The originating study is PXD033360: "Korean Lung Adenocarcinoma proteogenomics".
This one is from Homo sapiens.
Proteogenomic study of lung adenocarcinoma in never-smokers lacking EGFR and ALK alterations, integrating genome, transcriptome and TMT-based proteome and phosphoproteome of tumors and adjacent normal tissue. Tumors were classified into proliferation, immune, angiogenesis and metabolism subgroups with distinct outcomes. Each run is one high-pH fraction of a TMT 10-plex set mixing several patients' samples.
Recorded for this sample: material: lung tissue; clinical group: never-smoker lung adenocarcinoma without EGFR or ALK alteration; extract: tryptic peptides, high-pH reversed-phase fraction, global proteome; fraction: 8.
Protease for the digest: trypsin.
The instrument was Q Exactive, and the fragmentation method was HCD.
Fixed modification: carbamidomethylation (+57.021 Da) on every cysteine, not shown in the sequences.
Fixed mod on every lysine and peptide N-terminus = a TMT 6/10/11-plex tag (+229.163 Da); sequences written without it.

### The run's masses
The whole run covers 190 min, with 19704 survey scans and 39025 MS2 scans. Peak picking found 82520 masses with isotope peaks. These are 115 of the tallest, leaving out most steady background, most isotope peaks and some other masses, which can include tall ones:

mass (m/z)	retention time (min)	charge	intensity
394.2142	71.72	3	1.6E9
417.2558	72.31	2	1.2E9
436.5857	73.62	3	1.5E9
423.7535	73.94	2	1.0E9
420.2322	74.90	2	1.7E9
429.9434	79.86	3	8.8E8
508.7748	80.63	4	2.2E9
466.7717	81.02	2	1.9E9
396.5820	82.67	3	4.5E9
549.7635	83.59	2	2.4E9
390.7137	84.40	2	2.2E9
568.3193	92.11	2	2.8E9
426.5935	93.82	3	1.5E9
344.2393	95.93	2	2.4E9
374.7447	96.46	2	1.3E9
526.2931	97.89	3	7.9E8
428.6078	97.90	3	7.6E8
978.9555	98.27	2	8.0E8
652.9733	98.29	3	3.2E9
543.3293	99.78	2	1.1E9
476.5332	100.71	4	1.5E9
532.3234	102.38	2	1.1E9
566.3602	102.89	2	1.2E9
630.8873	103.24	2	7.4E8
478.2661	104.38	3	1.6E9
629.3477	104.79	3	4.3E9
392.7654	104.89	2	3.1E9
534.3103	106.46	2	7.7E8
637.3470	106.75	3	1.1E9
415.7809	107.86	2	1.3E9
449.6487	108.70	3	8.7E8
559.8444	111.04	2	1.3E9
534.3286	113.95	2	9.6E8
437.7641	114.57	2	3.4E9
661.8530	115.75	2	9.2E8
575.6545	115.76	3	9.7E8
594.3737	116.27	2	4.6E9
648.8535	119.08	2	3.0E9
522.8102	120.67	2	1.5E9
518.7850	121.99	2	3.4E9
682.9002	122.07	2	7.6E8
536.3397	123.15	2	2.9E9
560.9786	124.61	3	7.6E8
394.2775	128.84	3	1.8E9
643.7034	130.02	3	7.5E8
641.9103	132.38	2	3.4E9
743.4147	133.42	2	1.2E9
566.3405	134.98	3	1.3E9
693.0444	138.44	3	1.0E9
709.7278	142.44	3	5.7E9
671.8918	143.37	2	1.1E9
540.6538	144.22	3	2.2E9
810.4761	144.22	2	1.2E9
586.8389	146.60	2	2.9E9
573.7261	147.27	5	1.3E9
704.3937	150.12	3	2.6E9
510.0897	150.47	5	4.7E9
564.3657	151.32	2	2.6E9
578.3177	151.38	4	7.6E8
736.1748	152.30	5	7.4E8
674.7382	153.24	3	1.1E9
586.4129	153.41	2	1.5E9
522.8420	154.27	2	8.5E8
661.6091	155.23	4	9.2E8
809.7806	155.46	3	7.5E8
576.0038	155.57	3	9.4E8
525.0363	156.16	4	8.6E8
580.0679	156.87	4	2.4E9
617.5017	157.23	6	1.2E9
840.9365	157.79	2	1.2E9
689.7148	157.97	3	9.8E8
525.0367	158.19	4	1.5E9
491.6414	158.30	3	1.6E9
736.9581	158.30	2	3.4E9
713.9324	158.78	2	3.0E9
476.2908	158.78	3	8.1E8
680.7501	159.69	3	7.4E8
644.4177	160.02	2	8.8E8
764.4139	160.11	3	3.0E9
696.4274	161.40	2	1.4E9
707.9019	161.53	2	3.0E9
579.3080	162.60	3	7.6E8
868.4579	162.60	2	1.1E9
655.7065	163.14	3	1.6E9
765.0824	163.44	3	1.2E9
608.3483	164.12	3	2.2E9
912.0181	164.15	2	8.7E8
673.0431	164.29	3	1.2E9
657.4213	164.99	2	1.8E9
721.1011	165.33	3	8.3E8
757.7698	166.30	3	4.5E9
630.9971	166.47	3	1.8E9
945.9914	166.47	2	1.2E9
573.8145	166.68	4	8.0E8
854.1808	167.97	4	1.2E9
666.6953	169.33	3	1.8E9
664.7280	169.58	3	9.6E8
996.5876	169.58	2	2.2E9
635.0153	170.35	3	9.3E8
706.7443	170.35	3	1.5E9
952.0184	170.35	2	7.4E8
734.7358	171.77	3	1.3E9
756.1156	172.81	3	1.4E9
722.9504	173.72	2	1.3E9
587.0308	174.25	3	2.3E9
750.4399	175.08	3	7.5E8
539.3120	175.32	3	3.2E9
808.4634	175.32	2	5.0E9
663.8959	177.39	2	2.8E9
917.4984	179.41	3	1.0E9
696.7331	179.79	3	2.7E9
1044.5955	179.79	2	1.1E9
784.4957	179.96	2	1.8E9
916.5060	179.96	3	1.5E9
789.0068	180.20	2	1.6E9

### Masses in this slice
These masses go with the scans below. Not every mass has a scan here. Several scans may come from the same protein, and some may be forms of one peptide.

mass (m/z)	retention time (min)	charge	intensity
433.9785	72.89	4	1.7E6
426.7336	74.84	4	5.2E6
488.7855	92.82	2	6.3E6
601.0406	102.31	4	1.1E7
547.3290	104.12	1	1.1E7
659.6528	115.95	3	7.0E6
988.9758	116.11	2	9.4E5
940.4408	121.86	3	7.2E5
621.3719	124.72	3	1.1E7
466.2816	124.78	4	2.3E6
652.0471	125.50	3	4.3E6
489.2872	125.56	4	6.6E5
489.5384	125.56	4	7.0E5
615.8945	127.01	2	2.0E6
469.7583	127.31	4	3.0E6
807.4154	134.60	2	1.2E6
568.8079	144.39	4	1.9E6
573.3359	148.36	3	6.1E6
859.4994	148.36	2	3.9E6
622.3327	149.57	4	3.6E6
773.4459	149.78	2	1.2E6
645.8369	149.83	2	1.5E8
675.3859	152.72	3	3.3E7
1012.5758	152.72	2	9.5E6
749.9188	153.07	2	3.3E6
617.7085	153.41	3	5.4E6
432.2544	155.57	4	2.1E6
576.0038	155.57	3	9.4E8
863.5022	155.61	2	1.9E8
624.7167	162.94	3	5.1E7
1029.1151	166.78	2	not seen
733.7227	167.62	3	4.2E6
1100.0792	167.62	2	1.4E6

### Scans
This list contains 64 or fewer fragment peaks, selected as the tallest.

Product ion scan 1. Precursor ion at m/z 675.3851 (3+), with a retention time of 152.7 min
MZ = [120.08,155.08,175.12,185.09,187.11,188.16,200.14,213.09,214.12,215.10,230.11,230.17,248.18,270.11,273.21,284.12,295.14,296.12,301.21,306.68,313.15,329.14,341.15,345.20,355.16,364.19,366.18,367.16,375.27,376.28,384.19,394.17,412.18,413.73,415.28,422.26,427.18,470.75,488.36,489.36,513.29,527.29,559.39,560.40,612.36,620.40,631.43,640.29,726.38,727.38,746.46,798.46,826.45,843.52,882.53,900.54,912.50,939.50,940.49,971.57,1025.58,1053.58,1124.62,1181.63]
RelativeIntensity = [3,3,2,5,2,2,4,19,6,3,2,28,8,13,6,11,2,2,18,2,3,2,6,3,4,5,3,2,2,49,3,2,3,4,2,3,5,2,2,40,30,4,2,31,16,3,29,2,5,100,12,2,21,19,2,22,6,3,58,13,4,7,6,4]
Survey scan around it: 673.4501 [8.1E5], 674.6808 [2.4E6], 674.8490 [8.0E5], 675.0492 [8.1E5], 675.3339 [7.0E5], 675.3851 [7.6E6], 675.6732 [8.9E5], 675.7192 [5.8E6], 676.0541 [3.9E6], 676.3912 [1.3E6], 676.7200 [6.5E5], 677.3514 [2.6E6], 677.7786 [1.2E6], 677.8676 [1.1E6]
Matched peaks:
int(GP) 155.08
int(PD-CO) 185.09
int(DV-CO) 187.11
int(PD) 213.09
int(VN) 214.12
int(DV) 215.10
whole tag 230.17
int(GPD) 270.11
a1+ 273.21
int(PDA) 284.12
b1+ 301.21
int(DVN) 329.14
int(AGPD) 341.15
int(PDAA) 355.16
y1+ 376.28
y6++ 422.26
int(PDVD) 427.18
y2+ 489.36
b3+ 513.29
y3+ 560.40
b4+ 612.36
y4+ 631.43
int(PDVDVN) 640.29
b5+ 727.38
y5+ 746.46
a6+ 798.46
b6+ 826.45
y6+ 843.52
y7-H2O+ 882.53
y7+ 900.54
a7+ 912.50
b7+ 940.49
y8+ 971.57
a8+ 1025.58
b8+ 1053.58
b9+ 1124.62
b10+ 1181.63
Best match: APDVDVNIAGPDAALK - 99%

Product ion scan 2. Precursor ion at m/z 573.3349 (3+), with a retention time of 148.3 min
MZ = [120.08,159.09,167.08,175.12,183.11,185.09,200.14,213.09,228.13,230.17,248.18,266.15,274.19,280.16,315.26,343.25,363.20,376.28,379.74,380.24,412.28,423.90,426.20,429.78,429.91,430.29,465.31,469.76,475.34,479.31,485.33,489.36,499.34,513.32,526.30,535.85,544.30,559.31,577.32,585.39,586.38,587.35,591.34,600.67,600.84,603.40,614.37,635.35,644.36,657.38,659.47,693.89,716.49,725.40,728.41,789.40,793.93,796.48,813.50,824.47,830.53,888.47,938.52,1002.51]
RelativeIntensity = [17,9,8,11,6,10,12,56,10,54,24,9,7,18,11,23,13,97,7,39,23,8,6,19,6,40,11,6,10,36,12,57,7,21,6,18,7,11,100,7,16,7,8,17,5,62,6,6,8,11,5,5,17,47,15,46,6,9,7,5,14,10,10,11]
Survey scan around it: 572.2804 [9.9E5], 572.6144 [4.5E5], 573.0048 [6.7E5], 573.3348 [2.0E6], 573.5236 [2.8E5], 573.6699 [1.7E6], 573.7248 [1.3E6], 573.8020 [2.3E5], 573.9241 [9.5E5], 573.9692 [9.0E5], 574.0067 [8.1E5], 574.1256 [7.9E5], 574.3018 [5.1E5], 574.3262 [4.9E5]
Matched peaks:
int(PD-CO) 185.09
int(NL-CO) 200.14
int(PD) 213.09
int(NL) 228.13
whole tag 230.17
a1+ 315.26
b1+ 343.25
y1+ 376.28
b2-H2O+ 412.28
int(PDVN) 426.20
b2+ 430.29
y2+ 489.36
b3-CH4SO+ 513.32
b3-H2O+ 559.31
b3+ 577.32
y3-NH3+ 586.38
y3+ 603.40
y4+ 716.49
b5-CH4SO+ 725.40
b5+ 789.40
y5-NH3+ 813.50
b6-CH4SO+ 824.47
y5+ 830.53
b6+ 888.47
b7-CH4SO+ 938.52
b7+ 1002.51
Best match: ISM(ox)PDVNLNLK - 99%

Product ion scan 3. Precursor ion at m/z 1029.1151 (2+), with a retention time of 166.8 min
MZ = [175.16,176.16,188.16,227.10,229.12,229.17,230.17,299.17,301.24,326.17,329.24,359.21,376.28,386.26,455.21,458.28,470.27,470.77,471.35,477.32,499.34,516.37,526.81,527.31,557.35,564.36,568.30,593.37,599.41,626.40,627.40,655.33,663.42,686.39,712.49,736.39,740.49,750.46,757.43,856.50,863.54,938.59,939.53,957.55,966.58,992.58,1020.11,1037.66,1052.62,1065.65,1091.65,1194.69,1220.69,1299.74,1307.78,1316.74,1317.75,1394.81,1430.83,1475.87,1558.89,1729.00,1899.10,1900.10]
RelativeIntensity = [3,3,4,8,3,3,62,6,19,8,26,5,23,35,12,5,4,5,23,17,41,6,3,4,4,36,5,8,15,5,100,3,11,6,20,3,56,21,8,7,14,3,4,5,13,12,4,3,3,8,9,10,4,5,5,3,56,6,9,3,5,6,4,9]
Matched peaks:
int(PE) 227.10
int(EV) 229.12
whole tag 230.17
int(GIQ) 299.17
a1+ 301.24
int(PEV) 326.17
b1+ 329.24
y1+ 376.28
b2+ 386.26
int(PEVE) 455.21
a3+ 471.35
y2+ 477.32
b3+ 499.34
y3+ 564.36
int(PEVEL) 568.30
a4+ 599.41
b4+ 627.40
int(PEVELS) 655.33
y4+ 663.42
a5+ 712.49
b5+ 740.49
y5+ 750.46
y6+ 863.54
a7+ 938.59
b7+ 966.58
y7+ 992.58
prec-H2O++ 1020.11
a8+ 1037.66
b8+ 1065.65
y8+ 1091.65
b9+ 1194.69
y9+ 1220.69
y10-H2O+ 1299.74
b10+ 1307.78
y10+ 1317.75
b11+ 1394.81
y11+ 1430.83
b12-H2O+ 1475.87
y12+ 1558.89
y14+ 1729.00
Best match: VGIQLPEVELSVSTK - 99%

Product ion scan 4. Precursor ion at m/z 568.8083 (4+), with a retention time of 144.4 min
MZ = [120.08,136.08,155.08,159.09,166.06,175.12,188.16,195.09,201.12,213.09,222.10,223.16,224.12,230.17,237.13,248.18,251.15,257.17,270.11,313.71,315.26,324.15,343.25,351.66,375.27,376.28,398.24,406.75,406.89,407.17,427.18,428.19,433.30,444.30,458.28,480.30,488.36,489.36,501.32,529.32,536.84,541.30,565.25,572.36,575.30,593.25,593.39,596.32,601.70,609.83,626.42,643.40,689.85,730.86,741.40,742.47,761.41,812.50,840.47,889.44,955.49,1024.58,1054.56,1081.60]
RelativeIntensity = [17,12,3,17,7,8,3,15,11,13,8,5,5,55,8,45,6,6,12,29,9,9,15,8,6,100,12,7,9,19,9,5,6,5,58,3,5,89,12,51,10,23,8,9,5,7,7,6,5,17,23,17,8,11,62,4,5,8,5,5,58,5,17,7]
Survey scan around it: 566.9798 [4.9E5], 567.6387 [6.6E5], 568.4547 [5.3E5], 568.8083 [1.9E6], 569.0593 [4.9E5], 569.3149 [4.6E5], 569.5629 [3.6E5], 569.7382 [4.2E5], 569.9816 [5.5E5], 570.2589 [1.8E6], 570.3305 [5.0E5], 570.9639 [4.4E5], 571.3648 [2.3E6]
Matched peaks:
int(GP) 155.08
imm(W) 159.09
int(HG) 195.09
int(PD) 213.09
int(HL-CO) 223.16
whole tag 230.17
int(VH) 237.13
int(HL) 251.15
int(GPD) 270.11
y3++ 313.71
a1+ 315.26
int(WH) 324.15
b1+ 343.25
y1+ 376.28
y4-NH3++ 398.24
y4++ 406.75
y8+++ 406.89
int(HGPD) 407.17
int(PDVD) 427.18
b2+ 458.28
y2+ 489.36
a3+ 501.32
b3+ 529.32
y7++ 541.30
b9++ 596.32
y8++ 609.83
y3+ 626.42
b12++ 730.86
b5+ 741.40
y4+ 812.50
b6+ 840.47
b7+ 955.49
y6+ 1024.58
b8+ 1054.56
y7+ 1081.60
Best match: IDAPDVDVHGPDWHLK - 99%

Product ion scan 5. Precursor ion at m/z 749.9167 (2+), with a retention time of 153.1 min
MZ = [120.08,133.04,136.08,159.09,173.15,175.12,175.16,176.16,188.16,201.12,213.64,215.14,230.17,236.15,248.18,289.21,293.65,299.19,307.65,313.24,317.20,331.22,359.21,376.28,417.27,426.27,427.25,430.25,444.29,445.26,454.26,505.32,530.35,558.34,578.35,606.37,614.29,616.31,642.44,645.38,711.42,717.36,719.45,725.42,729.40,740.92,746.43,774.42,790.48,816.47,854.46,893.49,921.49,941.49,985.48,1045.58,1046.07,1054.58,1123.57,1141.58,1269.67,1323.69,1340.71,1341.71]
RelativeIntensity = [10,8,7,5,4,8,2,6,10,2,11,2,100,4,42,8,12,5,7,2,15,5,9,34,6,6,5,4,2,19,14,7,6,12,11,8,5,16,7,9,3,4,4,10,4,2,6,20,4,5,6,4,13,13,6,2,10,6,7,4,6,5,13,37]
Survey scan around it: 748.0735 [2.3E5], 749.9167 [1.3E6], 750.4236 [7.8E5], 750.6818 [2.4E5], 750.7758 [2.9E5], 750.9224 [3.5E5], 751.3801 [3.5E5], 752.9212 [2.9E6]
Matched peaks:
imm(F) 120.08
imm(W) 159.09
whole tag 230.17
a1+ 289.21
b1+ 317.20
y1+ 376.28
a2+ 417.27
b2-H2O+ 427.25
b2+ 445.26
a3+ 530.35
b3+ 558.34
y2+ 578.35
b4+ 645.38
y3+ 725.42
prec-H2O++ 740.92
a5+ 746.43
b5+ 774.42
y4+ 854.46
a6+ 893.49
b6+ 921.49
y5+ 941.49
y6+ 1054.58
b7+ 1123.57
Best match: SQLSEFW(ox)K - 90%

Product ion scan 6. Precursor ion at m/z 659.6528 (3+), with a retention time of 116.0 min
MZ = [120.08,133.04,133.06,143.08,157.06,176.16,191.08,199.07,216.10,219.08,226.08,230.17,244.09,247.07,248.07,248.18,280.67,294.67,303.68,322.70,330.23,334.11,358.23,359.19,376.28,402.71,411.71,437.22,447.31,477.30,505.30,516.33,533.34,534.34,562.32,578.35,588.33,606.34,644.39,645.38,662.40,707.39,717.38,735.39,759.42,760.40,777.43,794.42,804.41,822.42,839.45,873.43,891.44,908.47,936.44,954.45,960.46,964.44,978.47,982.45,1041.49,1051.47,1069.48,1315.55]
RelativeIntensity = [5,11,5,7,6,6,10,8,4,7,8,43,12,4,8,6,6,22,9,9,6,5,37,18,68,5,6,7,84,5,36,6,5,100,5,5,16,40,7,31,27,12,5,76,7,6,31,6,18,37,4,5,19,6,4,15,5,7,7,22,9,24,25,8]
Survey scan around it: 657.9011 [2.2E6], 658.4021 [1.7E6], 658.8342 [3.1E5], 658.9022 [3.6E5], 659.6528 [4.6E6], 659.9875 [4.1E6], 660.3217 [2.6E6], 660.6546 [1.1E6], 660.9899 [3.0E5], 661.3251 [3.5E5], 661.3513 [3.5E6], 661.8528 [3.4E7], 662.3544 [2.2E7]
Matched peaks:
imm(F) 120.08
imm(C(cam)) 133.04
int(SM-CO) 191.08
int(QS) 216.10
int(SM) 219.08
whole tag 230.17
int(DQ) 244.09
int(MD) 247.07
int(SC) 248.07
y4-H2O++ 322.70
a1+ 330.23
int(SMD) 334.11
b1+ 358.23
y1+ 376.28
y2+ 447.31
a2+ 477.30
b2+ 505.30
y3-H2O+ 516.33
y3+ 534.34
a3+ 578.35
b3-H2O+ 588.33
b3+ 606.34
y4-H2O+ 644.39
y4-NH3+ 645.38
y4+ 662.40
a4+ 707.39
b4-H2O+ 717.38
b4+ 735.39
y5-H2O+ 759.42
y5-NH3+ 760.40
y5+ 777.43
a5+ 794.42
b5-H2O+ 804.41
b5+ 822.42
y6-NH3+ 891.44
y6+ 908.47
a6+ 954.45
b6-H2O+ 964.44
y7-NH3+ 978.47
b6+ 982.45
a7+ 1041.49
b7-H2O+ 1051.47
b7+ 1069.48
b9+ 1315.55
Best match: QFTESCSMDQSAK - 99%

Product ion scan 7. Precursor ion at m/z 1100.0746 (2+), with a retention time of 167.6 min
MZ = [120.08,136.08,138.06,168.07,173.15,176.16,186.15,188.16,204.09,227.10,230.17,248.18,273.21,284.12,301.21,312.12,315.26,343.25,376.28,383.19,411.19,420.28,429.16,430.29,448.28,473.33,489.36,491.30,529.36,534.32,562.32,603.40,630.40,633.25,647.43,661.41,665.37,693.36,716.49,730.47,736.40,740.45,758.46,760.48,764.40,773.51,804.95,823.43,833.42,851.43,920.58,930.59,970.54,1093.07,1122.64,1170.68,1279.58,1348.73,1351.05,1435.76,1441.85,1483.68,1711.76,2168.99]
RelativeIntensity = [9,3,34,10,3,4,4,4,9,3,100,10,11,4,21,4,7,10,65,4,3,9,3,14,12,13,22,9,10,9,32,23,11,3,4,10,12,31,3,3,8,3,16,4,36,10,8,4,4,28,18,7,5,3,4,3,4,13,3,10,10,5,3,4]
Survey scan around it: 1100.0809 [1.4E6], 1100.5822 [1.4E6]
Matched peaks:
imm(F) 120.08
int(PE) 227.10
whole tag 230.17
a1+ 273.21
b1+ 301.21
y1+ 376.28
a2+ 420.28
int(PESD) 429.16
b2+ 448.28
y2+ 489.36
a3+ 534.32
b3+ 562.32
y3+ 603.40
int(PESDFG) 633.25
a4+ 665.37
b4+ 693.36
y4+ 716.49
a5+ 736.40
b5+ 764.40
y5+ 773.51
a6+ 823.43
b6-H2O+ 833.42
b6+ 851.43
y6+ 920.58
y8+ 1122.64
b10+ 1279.58
y10+ 1348.73
y11+ 1435.76
b12+ 1483.68
Best match: AFNMASPESDFGINLK - 99%

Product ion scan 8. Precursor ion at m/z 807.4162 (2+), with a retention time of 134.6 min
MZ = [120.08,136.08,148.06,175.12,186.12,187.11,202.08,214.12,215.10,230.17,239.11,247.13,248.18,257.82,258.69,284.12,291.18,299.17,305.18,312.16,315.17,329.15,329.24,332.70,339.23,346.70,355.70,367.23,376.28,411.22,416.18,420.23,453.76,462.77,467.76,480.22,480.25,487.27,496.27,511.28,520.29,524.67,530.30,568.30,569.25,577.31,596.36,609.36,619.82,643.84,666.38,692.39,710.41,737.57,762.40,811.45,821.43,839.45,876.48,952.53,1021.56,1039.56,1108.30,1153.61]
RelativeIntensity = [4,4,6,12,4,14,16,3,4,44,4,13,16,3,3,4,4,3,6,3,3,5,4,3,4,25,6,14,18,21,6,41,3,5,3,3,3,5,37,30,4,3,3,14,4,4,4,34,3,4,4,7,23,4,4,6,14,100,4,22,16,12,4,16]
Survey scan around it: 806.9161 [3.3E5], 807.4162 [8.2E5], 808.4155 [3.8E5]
Matched peaks:
y1+ 148.06
int(NV-CO) 186.12
int(VD-CO) 187.11
int(SN) 202.08
int(NV) 214.12
int(VD) 215.10
whole tag 230.17
y2+ 247.13
int(ISN) 315.17
int(NVD) 329.15
a1+ 339.23
b1+ 367.23
int(SNVD) 416.18
b6-H2O++ 467.76
b2+ 496.27
b7-H2O++ 511.28
b7++ 520.29
b8-H2O++ 568.30
b8++ 577.31
b3+ 609.36
b4-H2O+ 692.39
b4+ 710.41
a5+ 811.45
b5-H2O+ 821.43
b5+ 839.45
b6+ 952.53
b7-H2O+ 1021.56
b7+ 1039.56
b8+ 1153.61
Best match: HELTEISNVDVE - 99%

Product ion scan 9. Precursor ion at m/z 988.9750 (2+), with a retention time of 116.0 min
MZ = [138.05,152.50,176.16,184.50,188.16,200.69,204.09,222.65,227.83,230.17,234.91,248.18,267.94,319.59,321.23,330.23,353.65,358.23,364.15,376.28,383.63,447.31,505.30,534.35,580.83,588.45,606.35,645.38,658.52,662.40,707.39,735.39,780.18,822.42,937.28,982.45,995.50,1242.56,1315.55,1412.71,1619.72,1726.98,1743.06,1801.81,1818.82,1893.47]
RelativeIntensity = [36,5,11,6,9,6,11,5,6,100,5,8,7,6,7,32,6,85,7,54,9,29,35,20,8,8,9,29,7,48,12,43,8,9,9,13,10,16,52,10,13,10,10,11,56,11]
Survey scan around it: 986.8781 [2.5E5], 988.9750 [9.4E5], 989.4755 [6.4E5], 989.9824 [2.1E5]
Same neutral mass as scan 6, at another charge and at about the same time. Recurring here: that scan's b4+, b5+, b6+, b9+, y1+, y2+, y3+ and y4+.
Matched peaks:
whole tag 230.17
a1+ 330.23
b1+ 358.23
y1+ 376.28
y2+ 447.31
b2+ 505.30
y3+ 534.35
b3+ 606.35
y4-NH3+ 645.38
y4+ 662.40
a4+ 707.39
b4+ 735.39
b5+ 822.42
b6+ 982.45
y7+ 995.50
y9+ 1242.56
b9+ 1315.55
y12+ 1619.72
Best match: QFTESCSMDQSAK - 99%

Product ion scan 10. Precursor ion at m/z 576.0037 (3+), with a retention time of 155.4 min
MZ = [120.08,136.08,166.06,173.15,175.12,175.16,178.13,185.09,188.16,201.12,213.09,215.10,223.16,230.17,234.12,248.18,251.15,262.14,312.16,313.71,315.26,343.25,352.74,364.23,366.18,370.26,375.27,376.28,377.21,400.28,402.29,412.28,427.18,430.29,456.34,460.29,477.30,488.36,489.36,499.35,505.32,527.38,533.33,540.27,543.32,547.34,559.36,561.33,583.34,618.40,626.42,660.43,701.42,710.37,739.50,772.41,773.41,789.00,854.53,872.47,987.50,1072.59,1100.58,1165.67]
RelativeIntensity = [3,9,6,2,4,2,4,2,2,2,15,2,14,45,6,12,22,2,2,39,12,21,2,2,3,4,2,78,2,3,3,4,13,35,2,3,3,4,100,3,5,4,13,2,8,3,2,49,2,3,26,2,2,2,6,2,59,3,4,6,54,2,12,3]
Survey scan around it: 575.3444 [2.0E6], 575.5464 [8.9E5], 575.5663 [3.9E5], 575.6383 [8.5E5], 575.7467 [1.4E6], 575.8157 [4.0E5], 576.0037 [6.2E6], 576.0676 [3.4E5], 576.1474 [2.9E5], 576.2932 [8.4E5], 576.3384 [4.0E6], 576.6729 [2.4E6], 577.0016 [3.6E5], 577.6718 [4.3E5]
Matched peaks:
int(PD-CO) 185.09
int(PD) 213.09
int(DV) 215.10
int(LH-CO) 223.16
whole tag 230.17
int(LH) 251.15
int(PDV) 312.16
y3++ 313.71
a1+ 315.26
b1+ 343.25
int(LHL) 364.23
int(DLH) 366.18
y4++ 370.26
y1+ 376.28
a2+ 402.29
b2-H2O+ 412.28
int(PDVD) 427.18
b2+ 430.29
y6++ 477.30
y2+ 489.36
a3+ 533.33
int(PDVDL) 540.27
b3-H2O+ 543.32
b3+ 561.33
y8++ 583.34
y3+ 626.42
y4+ 739.50
b5+ 773.41
y5+ 854.53
b6+ 872.47
b7+ 987.50
a8+ 1072.59
b8+ 1100.58
y8+ 1165.67
Best match: ISMPDVDLHLK - 99%

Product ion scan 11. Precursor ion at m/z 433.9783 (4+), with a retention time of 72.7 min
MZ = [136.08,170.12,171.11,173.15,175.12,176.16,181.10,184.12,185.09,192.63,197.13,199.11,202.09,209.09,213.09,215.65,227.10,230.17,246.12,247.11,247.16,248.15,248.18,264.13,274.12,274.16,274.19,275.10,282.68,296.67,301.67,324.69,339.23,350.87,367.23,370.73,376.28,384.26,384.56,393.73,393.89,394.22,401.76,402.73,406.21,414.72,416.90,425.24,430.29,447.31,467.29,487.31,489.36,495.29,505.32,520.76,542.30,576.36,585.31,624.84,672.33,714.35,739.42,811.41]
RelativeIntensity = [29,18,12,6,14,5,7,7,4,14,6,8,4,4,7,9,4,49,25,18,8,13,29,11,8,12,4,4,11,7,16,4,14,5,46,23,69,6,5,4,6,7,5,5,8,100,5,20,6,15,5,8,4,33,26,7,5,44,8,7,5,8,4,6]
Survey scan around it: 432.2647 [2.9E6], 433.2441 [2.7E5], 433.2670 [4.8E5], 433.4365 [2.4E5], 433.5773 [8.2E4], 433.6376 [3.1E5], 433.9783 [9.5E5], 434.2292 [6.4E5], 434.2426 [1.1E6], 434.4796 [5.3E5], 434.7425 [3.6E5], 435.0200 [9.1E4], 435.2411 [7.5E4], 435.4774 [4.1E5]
Matched peaks:
y1+ 175.12
b1++ 184.12
y3++ 215.65
whole tag 230.17
b2++ 248.15
y2+ 274.19
b3++ 296.67
y5++ 301.67
a1+ 339.23
b1+ 367.23
y7-NH3++ 406.21
y7++ 414.72
y3+ 430.29
a2+ 467.29
b2+ 495.29
y9++ 520.76
y5-NH3+ 585.31
y6-NH3+ 714.35
y7-NH3+ 811.41
Best match: HQPTPDPEGDRVR - 99%

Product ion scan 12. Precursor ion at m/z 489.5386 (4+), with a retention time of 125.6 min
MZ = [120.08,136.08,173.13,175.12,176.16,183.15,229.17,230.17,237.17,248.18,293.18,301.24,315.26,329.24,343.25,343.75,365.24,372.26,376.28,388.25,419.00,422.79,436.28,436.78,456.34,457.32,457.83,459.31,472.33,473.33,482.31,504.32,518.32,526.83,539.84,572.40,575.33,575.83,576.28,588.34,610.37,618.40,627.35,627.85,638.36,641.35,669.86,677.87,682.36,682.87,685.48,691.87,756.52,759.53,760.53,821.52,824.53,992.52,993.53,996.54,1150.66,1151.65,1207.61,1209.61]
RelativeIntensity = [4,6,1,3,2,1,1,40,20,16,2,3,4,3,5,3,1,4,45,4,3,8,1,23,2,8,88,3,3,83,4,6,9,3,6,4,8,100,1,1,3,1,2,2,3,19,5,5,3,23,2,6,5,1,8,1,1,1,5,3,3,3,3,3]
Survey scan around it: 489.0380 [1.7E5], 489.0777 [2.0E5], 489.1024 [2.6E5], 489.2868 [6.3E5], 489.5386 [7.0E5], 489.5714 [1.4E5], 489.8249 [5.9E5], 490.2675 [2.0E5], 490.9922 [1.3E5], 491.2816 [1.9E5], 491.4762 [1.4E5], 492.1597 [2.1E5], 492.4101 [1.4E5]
Matched peaks:
imm(Y) 136.08
whole tag 230.17
y2++ 237.17
a1+ 301.24
b1+ 329.24
b2++ 343.75
b3++ 372.26
y1+ 376.28
b4++ 436.78
y2+ 473.33
b5++ 518.32
y3+ 572.40
b6++ 575.83
b7++ 641.35
b8-H2O++ 682.87
b8++ 691.87
b6+ 1150.66
b6+ isotope 1151.65
Best match: VKGEYDMTVPK picked at isotope +1 - 99%

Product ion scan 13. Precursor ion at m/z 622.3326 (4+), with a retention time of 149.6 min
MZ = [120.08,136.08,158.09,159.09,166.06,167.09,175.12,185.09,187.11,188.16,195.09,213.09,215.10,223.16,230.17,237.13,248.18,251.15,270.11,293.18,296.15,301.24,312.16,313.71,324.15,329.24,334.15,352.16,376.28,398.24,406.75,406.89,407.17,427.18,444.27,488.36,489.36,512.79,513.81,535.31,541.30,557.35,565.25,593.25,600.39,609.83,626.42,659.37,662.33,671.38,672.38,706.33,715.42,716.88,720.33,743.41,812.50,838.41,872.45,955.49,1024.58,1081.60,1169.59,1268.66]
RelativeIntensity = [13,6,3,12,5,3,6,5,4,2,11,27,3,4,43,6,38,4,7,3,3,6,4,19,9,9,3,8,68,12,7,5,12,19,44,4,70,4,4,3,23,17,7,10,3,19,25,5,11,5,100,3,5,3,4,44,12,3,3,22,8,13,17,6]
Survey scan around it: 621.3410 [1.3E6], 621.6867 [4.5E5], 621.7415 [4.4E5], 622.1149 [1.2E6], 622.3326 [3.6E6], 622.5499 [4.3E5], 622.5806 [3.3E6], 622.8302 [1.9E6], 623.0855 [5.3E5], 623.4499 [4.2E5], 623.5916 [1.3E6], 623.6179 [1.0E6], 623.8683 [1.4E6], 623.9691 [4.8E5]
Compared with scan 4, this peptide measures about 214.10 Da heavier. The peaks in common include that scan's y3++, y4+, y4++, y6+, y7+, y7++, y8++ and y8+++. Moved by the same mass: scan 4's b1+ to 557.35 (b3+ here), b2+ to 672.38 (b4+ here), b3+ to 743.41 (b5+ here), b5+ to 955.49 (b7+ here), b7+ to 1169.59 (b9+ here).
Matched peaks:
imm(W) 159.09
int(HG-CO) 167.09
int(PD-CO) 185.09
int(DV-CO) 187.11
int(HG) 195.09
int(PD) 213.09
int(DV) 215.10
int(HL-CO) 223.16
whole tag 230.17
int(VH) 237.13
int(HL) 251.15
int(GPD) 270.11
int(WH-CO) 296.15
a1+ 301.24
int(PDV) 312.16
y3++ 313.71
int(WH) 324.15
b1+ 329.24
int(DVH) 352.16
y1+ 376.28
y4-NH3++ 398.24
y4++ 406.75
y8+++ 406.89
int(HGPD) 407.17
int(PDVD) 427.18
b2+ 444.27
y2+ 489.36
y6++ 512.79
y7++ 541.30
b3+ 557.35
y8++ 609.83
y3+ 626.42
y9++ 659.37
b4+ 672.38
a5+ 715.42
y10++ 716.88
b5+ 743.41
y4+ 812.50
y13++ 872.45
b7+ 955.49
y6+ 1024.58
y7+ 1081.60
b9+ 1169.59
b10+ 1268.66
Best match: VDIDAPDVDVHGPDWHLK - 99%

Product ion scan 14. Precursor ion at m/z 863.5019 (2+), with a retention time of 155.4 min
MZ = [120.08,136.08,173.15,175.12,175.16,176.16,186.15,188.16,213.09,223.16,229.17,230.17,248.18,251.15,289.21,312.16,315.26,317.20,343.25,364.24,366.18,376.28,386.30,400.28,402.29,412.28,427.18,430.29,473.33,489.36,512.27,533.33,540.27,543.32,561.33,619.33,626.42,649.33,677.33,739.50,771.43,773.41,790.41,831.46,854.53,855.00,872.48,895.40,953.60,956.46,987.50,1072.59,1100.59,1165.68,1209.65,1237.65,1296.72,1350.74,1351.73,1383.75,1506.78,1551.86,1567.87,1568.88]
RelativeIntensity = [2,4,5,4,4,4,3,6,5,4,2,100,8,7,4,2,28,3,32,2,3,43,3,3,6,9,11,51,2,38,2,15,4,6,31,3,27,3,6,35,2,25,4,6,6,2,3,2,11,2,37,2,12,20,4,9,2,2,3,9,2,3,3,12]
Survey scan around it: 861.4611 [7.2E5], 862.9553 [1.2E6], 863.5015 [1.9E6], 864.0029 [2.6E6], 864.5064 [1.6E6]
The same neutral mass as scan 10, in a different charge state and at about the same time. Recurring here: scan 10's b7+, b8+, y1+, y2+, y3+, y4+, y5+ and y8+.
Matched peaks:
int(PD) 213.09
int(LH-CO) 223.16
whole tag 230.17
int(LH) 251.15
int(PDV) 312.16
a1+ 315.26
b1+ 343.25
int(LHL) 364.24
int(DLH) 366.18
y1+ 376.28
a2+ 402.29
b2-H2O+ 412.28
int(PDVD) 427.18
b2+ 430.29
y2+ 489.36
a3+ 533.33
int(PDVDL) 540.27
b3-H2O+ 543.32
b3+ 561.33
b9++ 619.33
y3+ 626.42
int(PDVDLH) 677.33
y4+ 739.50
b5+ 773.41
y5+ 854.53
b6+ 872.48
y6+ 953.60
b7+ 987.50
a8+ 1072.59
b8+ 1100.59
y8+ 1165.68
a9+ 1209.65
b9+ 1237.65
y9+ 1296.72
b10+ 1350.74
b10+ isotope 1351.73
y10+ 1383.75
Best match: ISMPDVDLHLK - 99%

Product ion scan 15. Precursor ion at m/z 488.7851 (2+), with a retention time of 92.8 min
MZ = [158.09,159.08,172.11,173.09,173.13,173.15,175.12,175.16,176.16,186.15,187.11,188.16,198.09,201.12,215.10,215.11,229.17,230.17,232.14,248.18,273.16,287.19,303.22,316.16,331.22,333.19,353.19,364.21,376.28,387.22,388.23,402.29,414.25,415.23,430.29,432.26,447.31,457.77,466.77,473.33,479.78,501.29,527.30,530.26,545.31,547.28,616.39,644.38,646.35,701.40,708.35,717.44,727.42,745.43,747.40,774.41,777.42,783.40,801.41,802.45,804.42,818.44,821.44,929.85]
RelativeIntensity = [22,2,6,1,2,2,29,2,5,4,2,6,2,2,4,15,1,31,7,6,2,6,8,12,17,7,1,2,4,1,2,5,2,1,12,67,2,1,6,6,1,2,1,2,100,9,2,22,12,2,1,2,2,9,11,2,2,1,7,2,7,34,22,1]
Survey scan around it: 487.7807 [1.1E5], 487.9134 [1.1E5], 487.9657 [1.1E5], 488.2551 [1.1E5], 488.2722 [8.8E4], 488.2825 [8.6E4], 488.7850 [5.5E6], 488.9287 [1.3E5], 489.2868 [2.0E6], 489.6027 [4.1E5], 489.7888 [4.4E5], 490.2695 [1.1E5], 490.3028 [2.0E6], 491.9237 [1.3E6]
Matched peaks:
y1-NH3+ 158.09
int(TG) 159.08
int(VT-CO) 173.13
y1+ 175.12
int(VD-CO) 187.11
int(VT) 201.12
int(VD) 215.10
y2-NH3+ 215.11
whole tag 230.17
y2+ 232.14
a1+ 303.22
y3-NH3+ 316.16
b1+ 331.22
y3+ 333.19
a2+ 402.29
y4-H2O+ 414.25
y4-NH3+ 415.23
b2+ 430.29
y4+ 432.26
prec-H2O++ 479.78
b3-H2O+ 527.30
y5-NH3+ 530.26
b3+ 545.31
y5+ 547.28
a4+ 616.39
b4+ 644.38
y6+ 646.35
a5+ 717.44
b5-H2O+ 727.42
b5+ 745.43
b6+ 802.45
Best match: TVDVTGR - 99%

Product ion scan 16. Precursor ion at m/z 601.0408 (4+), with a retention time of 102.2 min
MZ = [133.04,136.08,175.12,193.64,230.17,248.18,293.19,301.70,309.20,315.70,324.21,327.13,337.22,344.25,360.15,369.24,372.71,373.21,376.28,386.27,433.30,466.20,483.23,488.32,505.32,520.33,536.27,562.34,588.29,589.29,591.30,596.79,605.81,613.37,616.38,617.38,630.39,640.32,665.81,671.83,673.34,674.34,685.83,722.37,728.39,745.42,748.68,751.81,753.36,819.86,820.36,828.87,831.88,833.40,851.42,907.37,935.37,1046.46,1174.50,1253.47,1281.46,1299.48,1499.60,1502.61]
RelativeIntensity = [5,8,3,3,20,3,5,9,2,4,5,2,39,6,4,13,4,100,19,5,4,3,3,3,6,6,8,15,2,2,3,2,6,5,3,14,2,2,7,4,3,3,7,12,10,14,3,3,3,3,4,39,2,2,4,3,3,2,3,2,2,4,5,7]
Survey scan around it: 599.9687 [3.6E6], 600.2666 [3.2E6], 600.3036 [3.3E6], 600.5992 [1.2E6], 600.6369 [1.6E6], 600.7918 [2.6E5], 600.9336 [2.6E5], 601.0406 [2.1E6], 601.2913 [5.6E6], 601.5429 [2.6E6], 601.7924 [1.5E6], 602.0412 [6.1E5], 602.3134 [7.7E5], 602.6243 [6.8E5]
Matched peaks:
imm(C(cam)) 133.04
imm(Y) 136.08
b1++ 193.64
whole tag 230.17
b3++ 315.70
int(DPN) 327.13
int(PFD) 360.15
b4++ 373.21
y1+ 376.28
b1+ 386.27
int(PNDR) 483.23
y2+ 505.32
b7++ 536.27
y3+ 562.34
prec-NH3++++ 596.79
b8-NH3++ 605.81
b3-NH3+ 613.37
b3+ 630.39
y8++ 665.81
b9-NH3++ 685.83
y4+ 722.37
b4-NH3+ 728.39
b4+ 745.42
y11-H2O++ 819.86
y11-NH3++ 820.36
y11++ 828.87
b11-NH3++ 831.88
y5-H2O+ 833.40
y5+ 851.42
y7+ 1174.50
Best match: RPFDPNDRCYECGEK - 99%

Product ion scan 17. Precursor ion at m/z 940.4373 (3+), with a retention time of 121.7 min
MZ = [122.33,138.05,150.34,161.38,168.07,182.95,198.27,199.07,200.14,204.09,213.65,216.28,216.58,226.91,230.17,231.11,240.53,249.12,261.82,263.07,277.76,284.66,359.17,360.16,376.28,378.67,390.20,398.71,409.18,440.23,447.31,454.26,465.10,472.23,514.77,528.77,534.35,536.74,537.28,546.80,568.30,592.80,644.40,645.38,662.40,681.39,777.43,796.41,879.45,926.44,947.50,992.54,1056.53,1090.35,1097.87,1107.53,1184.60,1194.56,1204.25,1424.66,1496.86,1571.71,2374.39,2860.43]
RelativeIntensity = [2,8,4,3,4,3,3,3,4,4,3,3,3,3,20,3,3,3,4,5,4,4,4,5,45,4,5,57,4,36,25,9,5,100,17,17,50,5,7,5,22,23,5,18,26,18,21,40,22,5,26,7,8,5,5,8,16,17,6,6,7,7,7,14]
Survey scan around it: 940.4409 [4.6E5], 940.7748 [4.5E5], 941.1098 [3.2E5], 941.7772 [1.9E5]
Relative to scan 6, this peptide measures about 842.35 Da heavier. Shared peaks include that scan's y1+, y2+, y3+, y4+ and y5+.
Matched peaks:
whole tag 230.17
int(FT-H2O) 231.11
int(FT) 249.12
int(DM(ox)) 263.07
b3++ 284.66
y1+ 376.28
b5-NH3++ 390.20
b5++ 398.71
y2+ 447.31
b2+ 454.26
b6++ 472.23
b7++ 528.77
y3+ 534.35
b3+ 568.30
b8++ 592.80
y4-H2O+ 644.40
y4-NH3+ 645.38
y4+ 662.40
b4+ 681.39
y5+ 777.43
b5+ 796.41
b6-CH4SO+ 879.45
y7-CH4SO+ 947.50
b7+ 1056.53
y8-CH4SO+ 1107.53
b8+ 1184.60
y9-CH4SO+ 1194.56
y11-CH4SO+ 1424.66
y12-CH4SO+ 1571.71
Best match: SHNLDM(ox)IQFTESCSM(ox)DQSAK - 99%

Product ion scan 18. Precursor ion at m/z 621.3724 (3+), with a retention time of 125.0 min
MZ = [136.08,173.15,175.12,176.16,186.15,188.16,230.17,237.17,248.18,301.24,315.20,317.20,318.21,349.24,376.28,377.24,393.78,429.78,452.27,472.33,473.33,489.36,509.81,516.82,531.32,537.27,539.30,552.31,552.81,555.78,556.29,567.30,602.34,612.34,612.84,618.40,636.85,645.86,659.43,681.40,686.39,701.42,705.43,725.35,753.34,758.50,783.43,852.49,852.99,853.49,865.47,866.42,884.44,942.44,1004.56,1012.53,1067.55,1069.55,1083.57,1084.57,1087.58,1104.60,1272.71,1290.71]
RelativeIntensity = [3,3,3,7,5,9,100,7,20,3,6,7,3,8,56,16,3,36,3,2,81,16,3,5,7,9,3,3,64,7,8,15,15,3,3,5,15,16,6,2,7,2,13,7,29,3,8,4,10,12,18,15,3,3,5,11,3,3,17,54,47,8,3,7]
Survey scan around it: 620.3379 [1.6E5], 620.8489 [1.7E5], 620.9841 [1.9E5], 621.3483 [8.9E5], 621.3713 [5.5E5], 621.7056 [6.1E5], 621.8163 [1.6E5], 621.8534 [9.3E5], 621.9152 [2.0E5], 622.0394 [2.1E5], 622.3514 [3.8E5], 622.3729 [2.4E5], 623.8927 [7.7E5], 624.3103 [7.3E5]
Matched peaks:
whole tag 230.17
y2++ 237.17
a1+ 301.24
y1+ 376.28
b4++ 429.78
y2+ 473.33
b6++ 552.81
b7++ 602.34
b8-H2O++ 636.85
b8++ 645.86
y4+ 659.43
b9-H2O++ 686.39
y5+ 758.50
y7+ 1004.56
b6-NH3+ 1087.58
b6+ 1104.60
b8-H2O+ 1272.71
b8+ 1290.71
Best match: VKGDMDVSVPK - 99%

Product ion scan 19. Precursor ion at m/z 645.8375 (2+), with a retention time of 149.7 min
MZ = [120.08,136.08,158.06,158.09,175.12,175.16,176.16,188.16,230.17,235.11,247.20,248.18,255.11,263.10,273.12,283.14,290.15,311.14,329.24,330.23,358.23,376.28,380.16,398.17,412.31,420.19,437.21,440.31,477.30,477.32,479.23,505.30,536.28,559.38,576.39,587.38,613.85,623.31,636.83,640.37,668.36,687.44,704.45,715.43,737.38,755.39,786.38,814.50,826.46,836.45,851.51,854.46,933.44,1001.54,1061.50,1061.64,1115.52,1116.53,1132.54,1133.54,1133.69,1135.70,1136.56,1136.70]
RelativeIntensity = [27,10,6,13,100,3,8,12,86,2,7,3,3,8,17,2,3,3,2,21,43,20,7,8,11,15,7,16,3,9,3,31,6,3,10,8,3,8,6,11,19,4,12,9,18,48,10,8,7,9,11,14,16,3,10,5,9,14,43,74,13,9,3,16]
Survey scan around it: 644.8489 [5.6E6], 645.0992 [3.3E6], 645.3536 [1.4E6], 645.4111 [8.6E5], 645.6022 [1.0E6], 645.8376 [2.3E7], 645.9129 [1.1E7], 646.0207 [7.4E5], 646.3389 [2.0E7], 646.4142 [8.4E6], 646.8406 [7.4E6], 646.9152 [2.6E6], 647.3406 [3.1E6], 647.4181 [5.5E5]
Matched peaks:
imm(F) 120.08
imm(Y) 136.08
y1-NH3+ 158.09
y1+ 175.12
whole tag 230.17
int(FD-CO) 235.11
int(FD) 263.10
y2-NH3+ 273.12
int(FY-CO) 283.14
y2+ 290.15
int(FY) 311.14
a1+ 330.23
b1+ 358.23
int(FYS-H2O) 380.16
int(FYS) 398.17
y3-NH3+ 420.19
y3+ 437.21
a2+ 477.30
b2+ 505.30
y4+ 536.28
y5+ 623.31
prec-H2O++ 636.83
a3+ 640.37
b3+ 668.36
b4-H2O+ 737.38
b4+ 755.39
y6+ 786.38
a5+ 826.46
b5-H2O+ 836.45
b5+ 854.46
y7+ 933.44
b6+ 1001.54
Best match: QFYSVFDR - 99%

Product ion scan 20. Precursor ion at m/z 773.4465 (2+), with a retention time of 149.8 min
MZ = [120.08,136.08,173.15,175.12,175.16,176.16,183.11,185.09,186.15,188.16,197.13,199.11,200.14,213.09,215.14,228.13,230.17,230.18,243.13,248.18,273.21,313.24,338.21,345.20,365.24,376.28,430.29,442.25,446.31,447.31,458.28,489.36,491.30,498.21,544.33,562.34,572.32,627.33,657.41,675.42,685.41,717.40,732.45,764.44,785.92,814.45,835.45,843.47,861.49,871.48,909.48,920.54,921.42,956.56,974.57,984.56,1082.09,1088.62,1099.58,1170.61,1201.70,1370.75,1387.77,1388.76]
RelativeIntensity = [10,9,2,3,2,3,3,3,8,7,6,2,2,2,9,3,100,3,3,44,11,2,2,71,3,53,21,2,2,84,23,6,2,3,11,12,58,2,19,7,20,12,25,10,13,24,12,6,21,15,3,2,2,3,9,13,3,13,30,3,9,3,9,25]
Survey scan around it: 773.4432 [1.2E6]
Matched peaks:
int(IN-CO) 200.14
int(IE-CO) 215.14
int(IN) 228.13
whole tag 230.17
int(IE) 243.13
b1+ 345.20
y1+ 376.28
a2+ 430.29
y2+ 447.31
b2+ 458.28
a3+ 544.33
y3+ 562.34
b3+ 572.32
y4-H2O+ 657.41
y4+ 675.42
b4+ 685.41
y5+ 732.45
prec-H2O++ 764.44
b5+ 814.45
y6-H2O+ 843.47
y6+ 861.49
b6+ 871.48
y7-H2O+ 956.56
y7+ 974.57
b7+ 984.56
y8+ 1088.62
b8+ 1099.58
y9+ 1201.70
Best match: DINIEGLDAK - 99%

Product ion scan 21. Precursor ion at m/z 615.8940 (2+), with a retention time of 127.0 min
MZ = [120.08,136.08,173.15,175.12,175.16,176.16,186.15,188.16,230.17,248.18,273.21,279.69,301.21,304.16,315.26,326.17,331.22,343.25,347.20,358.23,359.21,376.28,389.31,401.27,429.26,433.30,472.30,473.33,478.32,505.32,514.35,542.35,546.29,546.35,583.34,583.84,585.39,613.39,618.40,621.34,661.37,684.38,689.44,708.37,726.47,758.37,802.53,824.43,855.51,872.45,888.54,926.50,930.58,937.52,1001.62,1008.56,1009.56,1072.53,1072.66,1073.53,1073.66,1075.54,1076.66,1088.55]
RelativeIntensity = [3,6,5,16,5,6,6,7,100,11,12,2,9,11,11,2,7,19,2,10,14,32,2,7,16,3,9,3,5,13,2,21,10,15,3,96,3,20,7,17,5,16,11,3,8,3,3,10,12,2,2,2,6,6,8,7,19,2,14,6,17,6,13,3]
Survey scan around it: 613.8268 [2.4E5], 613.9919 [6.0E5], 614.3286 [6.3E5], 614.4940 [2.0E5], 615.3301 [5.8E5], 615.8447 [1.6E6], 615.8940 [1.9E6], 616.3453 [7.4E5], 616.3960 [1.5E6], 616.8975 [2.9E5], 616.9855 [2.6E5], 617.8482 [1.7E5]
Matched peaks:
whole tag 230.17
a1+ 273.21
b1+ 301.21
b2+ 358.23
y1+ 376.28
a3+ 401.27
b3+ 429.26
y2+ 505.32
a4+ 514.35
b4+ 542.35
a5+ 585.39
b5+ 613.39
y3+ 618.40
y4+ 689.44
b6+ 726.47
y5+ 802.53
b7+ 855.51
y7+ 930.58
Best match: AGALAIEK - 99%

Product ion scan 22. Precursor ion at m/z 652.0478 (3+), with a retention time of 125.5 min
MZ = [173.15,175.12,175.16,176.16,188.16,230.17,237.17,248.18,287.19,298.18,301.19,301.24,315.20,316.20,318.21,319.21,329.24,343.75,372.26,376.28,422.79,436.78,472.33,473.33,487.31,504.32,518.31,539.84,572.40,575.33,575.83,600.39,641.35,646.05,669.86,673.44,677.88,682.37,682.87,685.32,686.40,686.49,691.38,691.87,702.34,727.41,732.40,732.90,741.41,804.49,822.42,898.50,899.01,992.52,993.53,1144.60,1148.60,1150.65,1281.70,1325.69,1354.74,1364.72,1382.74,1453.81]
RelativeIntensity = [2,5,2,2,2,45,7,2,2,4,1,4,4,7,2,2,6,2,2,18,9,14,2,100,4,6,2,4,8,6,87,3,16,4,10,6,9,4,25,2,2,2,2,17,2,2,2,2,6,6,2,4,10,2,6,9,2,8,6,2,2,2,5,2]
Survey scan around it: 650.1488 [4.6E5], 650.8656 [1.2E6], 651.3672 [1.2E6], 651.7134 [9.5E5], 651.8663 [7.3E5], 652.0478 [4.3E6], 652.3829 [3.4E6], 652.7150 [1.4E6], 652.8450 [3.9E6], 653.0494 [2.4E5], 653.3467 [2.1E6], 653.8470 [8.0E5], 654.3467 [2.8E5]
Matched peaks:
whole tag 230.17
y2++ 237.17
int(TVP) 298.18
a1+ 301.24
b1+ 329.24
b2++ 343.75
b3++ 372.26
y1+ 376.28
b4++ 436.78
y2+ 473.33
b5++ 518.31
y3+ 572.40
b6++ 575.83
b7++ 641.35
prec-H2O+++ 646.05
y4+ 673.44
b8-H2O++ 682.87
b2+ 686.49
b8++ 691.87
b9-H2O++ 732.40
b9-H2O++ isotope 732.90
b9++ 741.41
y5+ 804.49
b6+ 1150.65
b7+ 1281.70
a8+ 1354.74
b8-H2O+ 1364.72
b8+ 1382.74
Best match: VKGEYDMTVPK - 99%

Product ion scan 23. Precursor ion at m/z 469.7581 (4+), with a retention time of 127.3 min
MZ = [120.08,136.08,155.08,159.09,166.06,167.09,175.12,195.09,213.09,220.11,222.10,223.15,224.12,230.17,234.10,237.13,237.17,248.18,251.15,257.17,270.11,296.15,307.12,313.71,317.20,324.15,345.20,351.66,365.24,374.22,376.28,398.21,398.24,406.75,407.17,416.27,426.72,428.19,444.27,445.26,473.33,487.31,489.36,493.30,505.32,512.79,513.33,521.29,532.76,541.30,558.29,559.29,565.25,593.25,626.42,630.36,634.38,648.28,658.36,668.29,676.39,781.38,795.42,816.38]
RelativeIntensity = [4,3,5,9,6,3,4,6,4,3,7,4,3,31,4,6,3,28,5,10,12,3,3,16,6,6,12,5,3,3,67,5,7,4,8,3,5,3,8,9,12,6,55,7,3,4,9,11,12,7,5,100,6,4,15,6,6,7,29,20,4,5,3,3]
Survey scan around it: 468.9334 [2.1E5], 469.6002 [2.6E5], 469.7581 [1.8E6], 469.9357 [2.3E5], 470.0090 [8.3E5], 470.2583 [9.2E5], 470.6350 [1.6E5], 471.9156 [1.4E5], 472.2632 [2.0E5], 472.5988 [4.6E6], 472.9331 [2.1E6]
Against scan 4, this peptide measures about 396.20 Da lighter. Recurring here: scan 4's y1+, y2+, y3+, y3++, y4++ and y7++. Moved by the same mass, divided by the ion's charge: that scan's b5+ to 345.20 (b1+ here), b6+ to 444.27 (b2+ here), b7+ to 559.29 (b3+ here), b8+ to 658.36 (b4+ here), b9++ to 398.21 (b5++ here).
Matched peaks:
int(GP) 155.08
imm(W) 159.09
int(HG-CO) 167.09
int(HG) 195.09
int(PD) 213.09
int(HL-CO) 223.15
whole tag 230.17
int(VH) 237.13
int(HL) 251.15
int(GPD) 270.11
int(WH-CO) 296.15
y3++ 313.71
a1+ 317.20
int(WH) 324.15
b1+ 345.20
y1+ 376.28
b5++ 398.21
y4-NH3++ 398.24
y4++ 406.75
int(HGPD) 407.17
a2+ 416.27
b6++ 426.72
b2+ 444.27
y2+ 489.36
y6++ 512.79
b8++ 532.76
y7++ 541.30
b3+ 559.29
y3+ 626.42
a4+ 630.36
b4+ 658.36
b5+ 795.42
Best match: DVDVHGPDWHLK - 99%

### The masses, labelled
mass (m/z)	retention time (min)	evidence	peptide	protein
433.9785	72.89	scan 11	HQPTPDPEGDRVR	PIK3CG
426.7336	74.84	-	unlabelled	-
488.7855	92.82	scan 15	TVDVTGR	AHNAK
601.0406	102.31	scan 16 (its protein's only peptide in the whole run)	RPFDPNDRCYECGEK	SRSF7 (rests on one peptide)
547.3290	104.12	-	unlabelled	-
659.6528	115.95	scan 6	QFTESCSMDQSAK	CTSE
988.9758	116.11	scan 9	QFTESCSMDQSAK	CTSE
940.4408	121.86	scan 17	SHNLDM(ox)IQFTESCSM(ox)DQSAK	CTSE
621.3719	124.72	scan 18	VKGDMDVSVPK	AHNAK
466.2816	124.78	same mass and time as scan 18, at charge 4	VKGDMDVSVPK	AHNAK
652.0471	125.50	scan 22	VKGEYDMTVPK	AHNAK
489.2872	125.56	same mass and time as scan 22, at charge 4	VKGEYDMTVPK	AHNAK
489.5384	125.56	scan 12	VKGEYDMTVPK picked at isotope +1	AHNAK
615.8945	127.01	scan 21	AGALAIEK	PIK3CG
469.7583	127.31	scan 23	DVDVHGPDWHLK	AHNAK
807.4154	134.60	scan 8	HELTEISNVDVE	AHNAK
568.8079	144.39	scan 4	IDAPDVDVHGPDWHLK	AHNAK
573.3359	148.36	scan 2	ISM(ox)PDVNLNLK	AHNAK
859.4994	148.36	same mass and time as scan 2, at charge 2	ISM(ox)PDVNLNLK	AHNAK
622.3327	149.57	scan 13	VDIDAPDVDVHGPDWHLK	AHNAK
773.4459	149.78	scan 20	DINIEGLDAK	AHNAK
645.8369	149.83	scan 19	QFYSVFDR	CTSE
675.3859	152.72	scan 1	APDVDVNIAGPDAALK	AHNAK
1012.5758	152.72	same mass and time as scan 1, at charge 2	APDVDVNIAGPDAALK	AHNAK
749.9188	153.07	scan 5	SQLSEFW(ox)K	CTSE
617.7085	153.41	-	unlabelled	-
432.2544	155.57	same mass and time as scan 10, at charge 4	ISMPDVDLHLK	AHNAK
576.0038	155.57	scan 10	ISMPDVDLHLK	AHNAK
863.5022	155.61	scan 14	ISMPDVDLHLK	AHNAK
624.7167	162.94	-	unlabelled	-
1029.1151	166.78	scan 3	VGIQLPEVELSVSTK	AHNAK
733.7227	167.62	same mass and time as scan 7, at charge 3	AFNMASPESDFGINLK	AHNAK
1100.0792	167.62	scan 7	AFNMASPESDFGINLK	AHNAK

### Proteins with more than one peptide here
- Scans 1, 2, 3, 4, 7, 8, 10, 12, 13, 14, 15, 18, 20, 22 and 23: 13 peptides of Neuroblast differentiation-associated protein AHNAK (AHNAK, Q09666). These scans cover residues 161-167, 187-198, 731-748, 818-828, 960-970, 1667-1677, 2184-2194, 5057-5072, 5172-5181, 5547-5562 and 5874-5888 of its 5890 residues.
- Scans 5, 6, 9, 17 and 19: 4 peptides of Cathepsin E (CTSE, P14091). These scans cover residues 40-67 and 377-384 of its 396 residues.
- Scans 11 and 21: 2 peptides of Phosphatidylinositol 4,5-bisphosphate 3-kinase catalytic subunit gamma isoform (PIK3CG, P48736). These scans cover residues 532-544 and 793-800 of its 1102 residues.